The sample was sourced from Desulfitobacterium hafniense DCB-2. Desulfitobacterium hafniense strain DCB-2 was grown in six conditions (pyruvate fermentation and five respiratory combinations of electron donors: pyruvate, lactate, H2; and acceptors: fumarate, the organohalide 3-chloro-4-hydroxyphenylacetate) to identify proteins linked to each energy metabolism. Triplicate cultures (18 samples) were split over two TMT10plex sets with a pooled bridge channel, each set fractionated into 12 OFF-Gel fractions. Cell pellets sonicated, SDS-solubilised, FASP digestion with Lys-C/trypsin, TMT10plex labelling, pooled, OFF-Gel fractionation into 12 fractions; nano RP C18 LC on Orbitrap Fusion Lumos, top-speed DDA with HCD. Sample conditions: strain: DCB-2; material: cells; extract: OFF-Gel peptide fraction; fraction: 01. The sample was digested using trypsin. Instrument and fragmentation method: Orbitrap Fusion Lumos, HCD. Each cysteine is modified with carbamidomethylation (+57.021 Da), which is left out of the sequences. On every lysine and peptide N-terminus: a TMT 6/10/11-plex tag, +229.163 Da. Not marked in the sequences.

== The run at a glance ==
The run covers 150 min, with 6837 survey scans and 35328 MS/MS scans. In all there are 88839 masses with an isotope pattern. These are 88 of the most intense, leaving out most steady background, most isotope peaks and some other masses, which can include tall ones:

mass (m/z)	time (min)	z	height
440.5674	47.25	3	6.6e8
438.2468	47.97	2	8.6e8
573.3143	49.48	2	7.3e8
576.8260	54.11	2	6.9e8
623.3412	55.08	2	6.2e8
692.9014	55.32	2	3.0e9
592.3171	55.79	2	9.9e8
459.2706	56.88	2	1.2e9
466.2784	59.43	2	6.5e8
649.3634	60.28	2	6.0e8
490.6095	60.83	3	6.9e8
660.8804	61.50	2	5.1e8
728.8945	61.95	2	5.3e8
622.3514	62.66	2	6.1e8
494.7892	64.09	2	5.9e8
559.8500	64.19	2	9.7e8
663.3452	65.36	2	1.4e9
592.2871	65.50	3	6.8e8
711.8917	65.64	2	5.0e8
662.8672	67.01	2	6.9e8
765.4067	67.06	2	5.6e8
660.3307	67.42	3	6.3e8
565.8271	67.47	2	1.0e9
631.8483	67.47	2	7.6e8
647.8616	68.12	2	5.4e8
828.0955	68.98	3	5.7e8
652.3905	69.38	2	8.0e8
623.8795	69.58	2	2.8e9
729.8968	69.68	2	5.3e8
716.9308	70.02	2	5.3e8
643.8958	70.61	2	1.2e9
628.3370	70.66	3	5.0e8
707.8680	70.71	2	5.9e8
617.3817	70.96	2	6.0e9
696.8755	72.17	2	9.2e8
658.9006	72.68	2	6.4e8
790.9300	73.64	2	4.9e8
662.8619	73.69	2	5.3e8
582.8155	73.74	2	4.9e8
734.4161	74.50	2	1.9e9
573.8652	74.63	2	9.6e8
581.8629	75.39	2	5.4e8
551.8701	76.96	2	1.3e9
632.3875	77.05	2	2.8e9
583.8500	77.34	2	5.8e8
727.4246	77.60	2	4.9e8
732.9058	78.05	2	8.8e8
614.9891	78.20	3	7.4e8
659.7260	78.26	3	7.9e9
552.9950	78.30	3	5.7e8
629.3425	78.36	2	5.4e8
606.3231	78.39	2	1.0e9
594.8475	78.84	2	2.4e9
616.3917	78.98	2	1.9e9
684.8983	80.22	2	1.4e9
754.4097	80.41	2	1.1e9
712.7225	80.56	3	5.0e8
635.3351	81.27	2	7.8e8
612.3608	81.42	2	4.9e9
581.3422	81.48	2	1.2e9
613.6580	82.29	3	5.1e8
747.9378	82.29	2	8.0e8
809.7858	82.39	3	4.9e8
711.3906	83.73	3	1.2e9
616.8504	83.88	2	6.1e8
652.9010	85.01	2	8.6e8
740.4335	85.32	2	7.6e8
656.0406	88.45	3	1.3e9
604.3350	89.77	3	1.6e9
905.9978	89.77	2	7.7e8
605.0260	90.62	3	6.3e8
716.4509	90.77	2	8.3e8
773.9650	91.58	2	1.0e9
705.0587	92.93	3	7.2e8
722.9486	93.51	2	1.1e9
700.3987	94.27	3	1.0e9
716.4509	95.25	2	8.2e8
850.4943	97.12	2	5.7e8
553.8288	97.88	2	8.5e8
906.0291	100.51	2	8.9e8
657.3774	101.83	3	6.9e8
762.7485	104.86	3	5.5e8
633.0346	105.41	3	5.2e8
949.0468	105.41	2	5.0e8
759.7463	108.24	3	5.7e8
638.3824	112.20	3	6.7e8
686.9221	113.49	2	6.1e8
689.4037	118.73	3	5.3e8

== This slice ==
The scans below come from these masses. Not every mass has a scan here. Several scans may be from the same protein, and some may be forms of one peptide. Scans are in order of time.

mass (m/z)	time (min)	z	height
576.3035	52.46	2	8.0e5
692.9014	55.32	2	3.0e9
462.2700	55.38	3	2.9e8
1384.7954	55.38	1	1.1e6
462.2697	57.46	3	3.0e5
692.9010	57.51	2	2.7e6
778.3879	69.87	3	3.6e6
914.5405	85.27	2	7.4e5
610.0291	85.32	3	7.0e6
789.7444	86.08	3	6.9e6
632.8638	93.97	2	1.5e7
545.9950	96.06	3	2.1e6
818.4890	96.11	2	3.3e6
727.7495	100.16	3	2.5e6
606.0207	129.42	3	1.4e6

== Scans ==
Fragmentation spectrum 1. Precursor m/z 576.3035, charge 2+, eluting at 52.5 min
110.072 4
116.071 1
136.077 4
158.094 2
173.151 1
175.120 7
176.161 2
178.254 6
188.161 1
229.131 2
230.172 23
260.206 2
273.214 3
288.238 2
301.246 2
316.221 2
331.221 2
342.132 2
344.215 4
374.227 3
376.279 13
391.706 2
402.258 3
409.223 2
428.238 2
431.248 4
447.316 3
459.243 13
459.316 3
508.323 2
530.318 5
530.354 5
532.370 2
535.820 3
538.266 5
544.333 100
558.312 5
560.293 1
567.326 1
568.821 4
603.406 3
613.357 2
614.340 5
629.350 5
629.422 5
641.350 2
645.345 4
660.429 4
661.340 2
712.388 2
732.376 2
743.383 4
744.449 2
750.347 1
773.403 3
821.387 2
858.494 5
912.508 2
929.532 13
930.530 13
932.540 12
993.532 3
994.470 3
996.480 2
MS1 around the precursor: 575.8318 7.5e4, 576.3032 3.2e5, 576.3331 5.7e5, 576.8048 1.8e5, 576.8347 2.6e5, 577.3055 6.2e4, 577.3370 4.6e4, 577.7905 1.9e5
Peptide call: TAPDEYAR [tentative]
Protein: Cobalamin (Vitamin B12) biosynthesis CbiG protein (Dhaf_1299, B8G237), if the peptide is right
Ion assignments:
imm. Y 136.077
y1-NH3 158.094
y1 175.120
y2-NH3 229.131
tag ion 230.172
b1 331.221
b2 402.258
y3 409.223
y4 538.266
b4 614.340
b5 743.383
y6 750.347
y7 821.387

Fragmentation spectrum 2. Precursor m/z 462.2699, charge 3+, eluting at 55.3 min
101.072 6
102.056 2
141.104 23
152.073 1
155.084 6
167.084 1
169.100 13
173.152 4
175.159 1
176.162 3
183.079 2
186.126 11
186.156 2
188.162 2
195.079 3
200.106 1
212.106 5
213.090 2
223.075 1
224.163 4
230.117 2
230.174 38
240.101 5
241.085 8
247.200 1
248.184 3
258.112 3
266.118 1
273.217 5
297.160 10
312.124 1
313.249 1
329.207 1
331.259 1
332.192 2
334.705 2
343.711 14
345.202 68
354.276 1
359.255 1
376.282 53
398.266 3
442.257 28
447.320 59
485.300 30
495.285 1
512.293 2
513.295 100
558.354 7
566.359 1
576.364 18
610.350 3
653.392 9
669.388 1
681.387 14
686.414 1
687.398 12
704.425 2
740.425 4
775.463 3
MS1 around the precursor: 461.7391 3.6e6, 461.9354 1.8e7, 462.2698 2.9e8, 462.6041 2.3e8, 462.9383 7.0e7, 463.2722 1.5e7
Peptide call: DPAPAQEAK [confident]
Protein: Major membrane immunogen, membrane-anchored lipoprotein (Dhaf_1503, B8FP30)
Ion assignments:
imm. Q 101.072
imm. E 102.056
internal-PA-CO 141.104
internal-PA 169.100
internal-AQ 200.106
y2^2+ 224.163
internal-QE-CO 230.117
tag ion 230.174
internal-QE-H2O 240.101
internal-QE 258.112
internal-PAQ 297.160
y4-H2O^2+ 343.711
b1 345.202
y1-NH3 359.255
y1 376.282
b2 442.257
y2 447.320
a3 485.300
b3-H2O 495.285
y8-NH3^2+ 512.293
b3 513.295
y3-H2O 558.354
y3 576.364
b4 610.350
a5 653.392
b5 681.387
y4-H2O 686.414
y4-NH3 687.398
y4 704.425
y5 775.463

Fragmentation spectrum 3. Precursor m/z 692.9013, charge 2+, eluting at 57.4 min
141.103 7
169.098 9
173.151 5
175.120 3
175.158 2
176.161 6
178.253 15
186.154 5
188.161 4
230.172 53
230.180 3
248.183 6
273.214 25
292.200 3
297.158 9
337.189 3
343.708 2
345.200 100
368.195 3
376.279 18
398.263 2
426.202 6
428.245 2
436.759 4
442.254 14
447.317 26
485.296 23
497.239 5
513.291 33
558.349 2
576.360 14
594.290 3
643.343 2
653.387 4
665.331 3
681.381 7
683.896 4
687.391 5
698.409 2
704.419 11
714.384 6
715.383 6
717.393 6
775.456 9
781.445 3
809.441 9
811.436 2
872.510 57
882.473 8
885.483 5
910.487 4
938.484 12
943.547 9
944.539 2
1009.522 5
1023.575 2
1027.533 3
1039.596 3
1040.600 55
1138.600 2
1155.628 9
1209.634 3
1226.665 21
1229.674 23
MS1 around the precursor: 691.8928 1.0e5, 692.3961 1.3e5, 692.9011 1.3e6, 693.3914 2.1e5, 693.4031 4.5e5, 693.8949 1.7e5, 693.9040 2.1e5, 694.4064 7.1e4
The same neutral mass as scan 2, in a different charge state, but 2 min later. The peaks in common include that scan's b2, b3, b5, y1, y2, y3, y4 and y5.
Peptide call: DPAPAQEAK [confident]
Protein: Major membrane immunogen, membrane-anchored lipoprotein (Dhaf_1503, B8FP30)
Ion assignments:
internal-PA-CO 141.103
internal-PA 169.098
tag ion 230.172
internal-PAQ 297.158
internal-PAPA 337.189
y4-H2O^2+ 343.708
b1 345.200
internal-APAQ 368.195
y1 376.279
internal-PAQE 426.202
y6-NH3^2+ 428.245
y6^2+ 436.759
b2 442.254
y2 447.317
a3 485.296
internal-PAQEA 497.239
b3 513.291
y3-H2O 558.349
y3 576.360
internal-PAPAQE 594.290
a5 653.387
b5 681.381
prec-H2O^2+ 683.896
y4-NH3 687.391
y4 704.419
y5 775.456
a6 781.445
b6 809.441
y6 872.510
a7 910.487
b7 938.484
y7 943.547
b8 1009.522
y8-NH3 1023.575
y8 1040.600

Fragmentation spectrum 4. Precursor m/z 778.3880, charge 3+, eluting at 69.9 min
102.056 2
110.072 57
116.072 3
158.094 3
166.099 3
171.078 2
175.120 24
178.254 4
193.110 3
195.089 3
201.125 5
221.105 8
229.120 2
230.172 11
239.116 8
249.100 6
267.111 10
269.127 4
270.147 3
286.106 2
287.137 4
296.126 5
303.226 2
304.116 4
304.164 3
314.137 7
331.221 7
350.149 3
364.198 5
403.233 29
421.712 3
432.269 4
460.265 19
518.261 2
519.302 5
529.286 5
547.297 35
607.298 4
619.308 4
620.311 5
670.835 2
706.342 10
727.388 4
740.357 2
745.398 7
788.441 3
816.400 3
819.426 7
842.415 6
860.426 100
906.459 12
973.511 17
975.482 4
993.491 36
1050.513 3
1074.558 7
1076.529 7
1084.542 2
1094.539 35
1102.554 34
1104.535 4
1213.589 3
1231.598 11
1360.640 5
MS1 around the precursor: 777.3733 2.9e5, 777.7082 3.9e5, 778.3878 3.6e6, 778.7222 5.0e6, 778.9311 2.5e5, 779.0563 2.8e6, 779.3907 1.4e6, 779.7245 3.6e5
Peptide call: TESPTDIEHTSSLSTDVER [confident]
Protein: Diacylglycerol kinase catalytic region (Dhaf_2392, B8FTI7)
Ion assignments:
imm. E 102.056
imm. H 110.072
y1-NH3 158.094
y1 175.120
internal-SL 201.125
internal-HT-H2O 221.105
internal-DI 229.120
tag ion 230.172
internal-HT 239.116
internal-EH-H2O 249.100
internal-EH 267.111
internal-STD-H2O 286.106
y2-NH3 287.137
internal-ESP-H2O 296.126
a1 303.226
internal-STD 304.116
y2 304.164
internal-ESP 314.137
b1 331.221
y3 403.233
a2 432.269
b2 460.265
y4 518.261
a3 519.302
b3-H2O 529.286
b3 547.297
y11-H2O^2+ 607.298
y5 619.308
b9^2+ 620.311
b10^2+ 670.835
y6 706.342
b5-H2O 727.388
b5 745.398
y7 819.426
b6-H2O 842.415
b6 860.426
y8 906.459
b7 973.511
y9-H2O 975.482
y9 993.491
a8 1074.558
y10-H2O 1076.529
b8-H2O 1084.542
y10 1094.539
b8 1102.554
y11-H2O 1213.589
y11 1231.598
y12 1360.640

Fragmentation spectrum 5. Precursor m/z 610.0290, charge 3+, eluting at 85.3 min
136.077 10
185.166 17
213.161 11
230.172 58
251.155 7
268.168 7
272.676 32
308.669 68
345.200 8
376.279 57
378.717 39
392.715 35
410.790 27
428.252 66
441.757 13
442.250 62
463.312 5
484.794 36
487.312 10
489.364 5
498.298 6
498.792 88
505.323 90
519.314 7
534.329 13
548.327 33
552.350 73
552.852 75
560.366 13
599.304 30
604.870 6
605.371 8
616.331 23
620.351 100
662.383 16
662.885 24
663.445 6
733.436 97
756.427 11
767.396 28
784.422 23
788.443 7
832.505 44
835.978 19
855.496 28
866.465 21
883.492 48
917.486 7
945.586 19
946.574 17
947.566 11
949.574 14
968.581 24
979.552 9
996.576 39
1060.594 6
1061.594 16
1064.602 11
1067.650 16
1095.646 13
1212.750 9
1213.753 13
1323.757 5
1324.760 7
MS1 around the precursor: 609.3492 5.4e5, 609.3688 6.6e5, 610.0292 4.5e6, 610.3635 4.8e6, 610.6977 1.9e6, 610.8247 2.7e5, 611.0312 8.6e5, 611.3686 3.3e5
Peptide call: DRDPAVLVLDEK [confident]
Protein: Cobalamin (Vitamin B12) biosynthesis CbiG protein (Dhaf_1299, B8G237)
Ion assignments:
internal-VL-CO 185.166
internal-VL 213.161
tag ion 230.172
b2^2+ 251.155
internal-PAV 268.168
b3^2+ 308.669
b1 345.200
y1 376.279
b5^2+ 392.715
b6^2+ 442.250
y2-H2O 487.312
b7^2+ 498.792
y2 505.323
b8^2+ 548.327
b3-NH3 599.304
b9^2+ 604.870
b9^2+ isotope 605.371
b3 616.331
y3 620.351
b10^2+ 662.383
b10^2+ isotope 662.885
y4 733.436
a5 756.427
b5-NH3 767.396
b5 784.422
y5 832.505
a6 855.496
b6-NH3 866.465
b6 883.492
y6 945.586
a7 968.581
b7-NH3 979.552
b7 996.576
a8 1067.650
b8 1095.646
y9 1212.750
y9 isotope 1213.753
b10 1323.757
b10 isotope 1324.760

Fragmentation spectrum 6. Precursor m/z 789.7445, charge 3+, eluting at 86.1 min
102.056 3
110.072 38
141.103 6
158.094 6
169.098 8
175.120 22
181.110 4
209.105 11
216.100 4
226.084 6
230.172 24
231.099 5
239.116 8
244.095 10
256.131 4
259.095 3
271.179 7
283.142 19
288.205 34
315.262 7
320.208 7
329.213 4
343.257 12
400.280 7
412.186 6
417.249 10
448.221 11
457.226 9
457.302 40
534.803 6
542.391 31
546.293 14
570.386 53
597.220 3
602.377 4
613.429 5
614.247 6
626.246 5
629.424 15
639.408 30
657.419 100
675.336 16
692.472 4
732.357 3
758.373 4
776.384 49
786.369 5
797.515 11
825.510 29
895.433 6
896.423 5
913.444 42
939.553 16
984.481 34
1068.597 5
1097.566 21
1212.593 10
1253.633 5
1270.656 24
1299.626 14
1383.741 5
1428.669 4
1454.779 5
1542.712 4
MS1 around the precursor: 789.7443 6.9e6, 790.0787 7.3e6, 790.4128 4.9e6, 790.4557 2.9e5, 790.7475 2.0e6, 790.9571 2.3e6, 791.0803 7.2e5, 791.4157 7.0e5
Peptide call: LGGISPANESDLAHTEEELR [confident]
Protein: Uncharacterized protein (Dhaf_3277, B8G2E5)
Ion assignments:
imm. E 102.056
imm. H 110.072
internal-PA-CO 141.103
y1-NH3 158.094
internal-PA 169.098
y1 175.120
internal-AH-CO 181.110
internal-AH 209.105
internal-NE-CO 216.100
internal-NE-H2O 226.084
tag ion 230.172
internal-TE 231.099
internal-HT 239.116
internal-NE 244.095
internal-SPA 256.131
internal-EE 259.095
y2-NH3 271.179
internal-PAN 283.142
y2 288.205
a1 315.262
b1 343.257
b2 400.280
internal-PANE 412.186
y3 417.249
y7-H2O^2+ 448.221
y7^2+ 457.226
b3 457.302
a4 542.391
y4 546.293
b4 570.386
internal-PANESD 614.247
a5 629.424
b5-H2O 639.408
b5 657.419
y5 675.336
y6-H2O 758.373
y6 776.384
a7 797.515
b7 825.510
y7-H2O 895.433
y7-NH3 896.423
y7 913.444
b8 939.553
y8 984.481
b9 1068.597
y9 1097.566
y10 1212.593
b11-NH3 1253.633
b11 1270.656
y11 1299.626
b12 1383.741
y12 1428.669
b13 1454.779
y13 1542.712

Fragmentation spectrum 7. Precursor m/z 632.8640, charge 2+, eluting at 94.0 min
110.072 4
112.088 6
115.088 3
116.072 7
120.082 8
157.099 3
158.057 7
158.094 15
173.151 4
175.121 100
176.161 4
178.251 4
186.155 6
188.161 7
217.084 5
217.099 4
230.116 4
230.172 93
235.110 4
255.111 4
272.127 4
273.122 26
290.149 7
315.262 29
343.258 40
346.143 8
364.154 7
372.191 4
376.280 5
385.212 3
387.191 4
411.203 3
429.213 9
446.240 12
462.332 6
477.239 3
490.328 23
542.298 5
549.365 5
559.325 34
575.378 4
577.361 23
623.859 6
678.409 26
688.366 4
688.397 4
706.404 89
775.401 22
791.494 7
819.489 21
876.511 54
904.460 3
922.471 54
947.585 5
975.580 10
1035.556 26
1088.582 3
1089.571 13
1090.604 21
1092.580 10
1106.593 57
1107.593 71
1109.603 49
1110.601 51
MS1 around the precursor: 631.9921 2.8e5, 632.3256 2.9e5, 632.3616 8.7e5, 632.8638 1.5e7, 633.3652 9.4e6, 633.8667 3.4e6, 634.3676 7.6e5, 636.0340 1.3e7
Peptide call: LFSEIGVDR [confident]
Protein: Riboflavin biosynthesis protein (Dhaf_3672, B8FR02)
Ion assignments:
imm. R-NH3 112.088
imm. F 120.082
internal-GV 157.099
y1-NH3 158.094
y1 175.121
internal-SE 217.084
internal-FS-H2O 217.099
tag ion 230.172
internal-FS 235.110
internal-GVD 272.127
y2-NH3 273.122
y2 290.149
a1 315.262
b1 343.258
internal-FSE-H2O 346.143
internal-FSE 364.154
y3-NH3 372.191
internal-IGVD 385.212
internal-SEIG 387.191
y4-NH3 429.213
y4 446.240
a2 462.332
internal-FSEI 477.239
b2 490.328
y5-NH3 542.298
a3 549.365
y5 559.325
b3 577.361
prec-H2O^2+ 623.859
a4 678.409
y6 688.366
b4-H2O 688.397
b4 706.404
y7 775.401
a5 791.494
b5 819.489
b6 876.511
y8-H2O 904.460
y8 922.471
a7 947.585
b7 975.580
b8 1090.604

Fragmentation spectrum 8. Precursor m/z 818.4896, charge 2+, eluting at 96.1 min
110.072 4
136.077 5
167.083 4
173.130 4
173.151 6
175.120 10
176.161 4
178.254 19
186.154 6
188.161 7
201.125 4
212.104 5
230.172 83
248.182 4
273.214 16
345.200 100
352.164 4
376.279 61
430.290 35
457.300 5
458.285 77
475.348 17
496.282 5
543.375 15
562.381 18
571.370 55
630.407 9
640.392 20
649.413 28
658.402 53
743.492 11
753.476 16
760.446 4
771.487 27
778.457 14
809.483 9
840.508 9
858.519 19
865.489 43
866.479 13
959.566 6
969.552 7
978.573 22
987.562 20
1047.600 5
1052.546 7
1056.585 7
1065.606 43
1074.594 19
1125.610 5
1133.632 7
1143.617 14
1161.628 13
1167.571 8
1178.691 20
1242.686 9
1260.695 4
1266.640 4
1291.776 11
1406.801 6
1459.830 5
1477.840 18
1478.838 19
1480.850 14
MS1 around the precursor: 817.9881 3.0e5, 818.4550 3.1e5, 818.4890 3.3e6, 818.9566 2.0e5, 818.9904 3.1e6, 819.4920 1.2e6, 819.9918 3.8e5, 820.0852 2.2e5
Peptide call: DLLSLSESSVK [confident]
Protein: Uncharacterized protein (Dhaf_3277, B8G2E5)
Ion assignments:
internal-LS-CO 173.130
internal-LS 201.125
tag ion 230.172
b1 345.200
y1 376.279
a2 430.290
b2 458.285
y2 475.348
a3 543.375
y3 562.381
b3 571.370
a4 630.407
b4-H2O 640.392
y4 649.413
b4 658.402
a5 743.492
b5-H2O 753.476
y5-H2O 760.446
b5 771.487
y5 778.457
prec-H2O^2+ 809.483
b6-H2O 840.508
b6 858.519
y6 865.489
a7 959.566
b7-H2O 969.552
y7 978.573
b7 987.562
y8-H2O 1047.600
b8-H2O 1056.585
y8 1065.606
b8 1074.594
a9 1133.632
b9-H2O 1143.617
b9 1161.628
y9 1178.691
b10-H2O 1242.686
b10 1260.695
y10 1291.776

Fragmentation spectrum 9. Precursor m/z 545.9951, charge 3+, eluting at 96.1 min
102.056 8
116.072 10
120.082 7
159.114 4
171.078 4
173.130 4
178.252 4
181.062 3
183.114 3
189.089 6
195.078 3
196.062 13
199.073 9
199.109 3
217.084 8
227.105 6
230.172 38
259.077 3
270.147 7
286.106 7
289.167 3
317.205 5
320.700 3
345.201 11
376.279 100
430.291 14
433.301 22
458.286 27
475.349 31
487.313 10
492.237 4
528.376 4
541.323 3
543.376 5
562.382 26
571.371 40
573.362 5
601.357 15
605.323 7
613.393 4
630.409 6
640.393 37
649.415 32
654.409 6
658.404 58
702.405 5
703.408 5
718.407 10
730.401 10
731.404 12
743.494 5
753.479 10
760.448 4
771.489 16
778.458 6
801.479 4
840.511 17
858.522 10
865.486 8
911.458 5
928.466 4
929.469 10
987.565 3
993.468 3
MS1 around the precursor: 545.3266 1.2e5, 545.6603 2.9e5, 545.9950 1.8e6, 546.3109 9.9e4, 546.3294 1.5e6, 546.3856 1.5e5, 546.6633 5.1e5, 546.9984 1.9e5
Same neutral mass as scan 8, at another charge and at about the same time. Shared peaks include scan 8's b6, b7, y1, y2, y3, y4, y5 and y6.
Peptide call: DLLSLSESSVK [confident]
Protein: Uncharacterized protein (Dhaf_3277, B8G2E5)
Ion assignments:
imm. E 102.056
internal-SE-CO 189.089
internal-SE-H2O 199.073
internal-SE 217.084
tag ion 230.172
a1 317.205
b1 345.201
y1 376.279
a2 430.291
b2 458.286
y2 475.349
a3 543.376
y3 562.382
b3 571.371
a4 630.409
b4-H2O 640.393
y4 649.415
b4 658.404
a5 743.494
b5-H2O 753.479
y5-H2O 760.448
b5 771.489
y5 778.458
b6-H2O 840.511
b6 858.522
y6 865.486
b7 987.565

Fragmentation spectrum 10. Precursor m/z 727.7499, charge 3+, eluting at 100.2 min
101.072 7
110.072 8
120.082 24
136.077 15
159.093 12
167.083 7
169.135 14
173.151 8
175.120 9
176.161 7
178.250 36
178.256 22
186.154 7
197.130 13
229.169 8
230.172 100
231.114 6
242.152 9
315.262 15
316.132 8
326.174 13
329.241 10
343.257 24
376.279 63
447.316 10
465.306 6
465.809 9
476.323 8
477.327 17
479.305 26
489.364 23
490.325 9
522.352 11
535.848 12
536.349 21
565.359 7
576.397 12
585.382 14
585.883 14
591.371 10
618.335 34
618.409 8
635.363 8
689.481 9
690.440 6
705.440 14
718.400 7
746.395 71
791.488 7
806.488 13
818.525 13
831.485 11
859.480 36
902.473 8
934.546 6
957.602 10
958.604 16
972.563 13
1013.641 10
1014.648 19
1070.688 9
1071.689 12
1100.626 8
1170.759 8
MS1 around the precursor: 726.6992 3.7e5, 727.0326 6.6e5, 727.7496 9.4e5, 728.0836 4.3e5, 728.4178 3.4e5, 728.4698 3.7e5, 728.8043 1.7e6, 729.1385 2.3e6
Peptide call: VSSDQILQFQTSELK [confident]
Protein: Diacylglycerol kinase catalytic region (Dhaf_2392, B8FTI7)
Ion assignments:
imm. Q 101.072
imm. F 120.082
tag ion 230.172
b1 329.241
y1 376.279
y2 489.364
b4 618.335
y3 618.409
y4 705.440
a5 718.400
b5 746.395
y5 806.488
a6 831.485
b6 859.480
y6 934.546
b7 972.563
b8 1100.626

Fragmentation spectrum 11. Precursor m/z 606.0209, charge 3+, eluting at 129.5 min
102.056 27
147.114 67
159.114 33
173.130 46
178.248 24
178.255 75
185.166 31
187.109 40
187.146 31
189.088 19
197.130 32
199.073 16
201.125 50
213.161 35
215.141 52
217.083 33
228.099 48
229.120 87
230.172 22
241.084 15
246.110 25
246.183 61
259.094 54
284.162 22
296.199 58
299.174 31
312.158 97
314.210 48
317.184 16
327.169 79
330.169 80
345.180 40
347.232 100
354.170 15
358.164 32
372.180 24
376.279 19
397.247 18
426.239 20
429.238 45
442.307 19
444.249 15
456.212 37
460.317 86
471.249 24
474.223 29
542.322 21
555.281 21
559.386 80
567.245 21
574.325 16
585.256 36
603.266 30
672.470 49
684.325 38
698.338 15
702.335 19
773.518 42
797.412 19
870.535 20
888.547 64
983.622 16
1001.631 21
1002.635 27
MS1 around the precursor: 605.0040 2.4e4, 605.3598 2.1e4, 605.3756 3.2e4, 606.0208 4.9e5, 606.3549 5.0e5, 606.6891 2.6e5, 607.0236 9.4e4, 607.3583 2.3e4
Peptide call: no peptide assigned

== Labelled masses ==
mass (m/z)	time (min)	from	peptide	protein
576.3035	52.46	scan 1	TAPDEYAR (uncertain)	Cobalamin (Vitamin B12) biosynthesis CbiG protein (B8G237), if the peptide is right
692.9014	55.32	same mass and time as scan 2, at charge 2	DPAPAQEAK	Major membrane immunogen, membrane-anchored lipoprotein (B8FP30)
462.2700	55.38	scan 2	DPAPAQEAK	Major membrane immunogen, membrane-anchored lipoprotein (B8FP30)
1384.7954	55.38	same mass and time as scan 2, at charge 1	DPAPAQEAK	Major membrane immunogen, membrane-anchored lipoprotein (B8FP30)
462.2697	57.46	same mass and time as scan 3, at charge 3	DPAPAQEAK	Major membrane immunogen, membrane-anchored lipoprotein (B8FP30)
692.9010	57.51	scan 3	DPAPAQEAK	Major membrane immunogen, membrane-anchored lipoprotein (B8FP30)
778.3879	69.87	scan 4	TESPTDIEHTSSLSTDVER	Diacylglycerol kinase catalytic region (B8FTI7)
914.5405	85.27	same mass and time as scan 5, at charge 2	DRDPAVLVLDEK	Cobalamin (Vitamin B12) biosynthesis CbiG protein (B8G237)
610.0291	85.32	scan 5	DRDPAVLVLDEK	Cobalamin (Vitamin B12) biosynthesis CbiG protein (B8G237)
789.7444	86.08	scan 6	LGGISPANESDLAHTEEELR	Uncharacterized protein (B8G2E5)
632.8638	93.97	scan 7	LFSEIGVDR	Riboflavin biosynthesis protein (B8FR02)
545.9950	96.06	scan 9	DLLSLSESSVK	Uncharacterized protein (B8G2E5)
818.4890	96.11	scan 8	DLLSLSESSVK	Uncharacterized protein (B8G2E5)
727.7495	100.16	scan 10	VSSDQILQFQTSELK	Diacylglycerol kinase catalytic region (B8FTI7)
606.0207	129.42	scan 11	not assigned	-

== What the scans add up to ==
- Scans 4 and 10: 2 peptides of Diacylglycerol kinase catalytic region (Dhaf_2392, B8FTI7). These scans cover residues 42-60 and 246-260 of its 293 residues.
- Scans 6, 8 and 9: 2 peptides of Uncharacterized protein (Dhaf_3277, B8G2E5). These scans cover residues 158-177 and 260-270 of its 437 residues.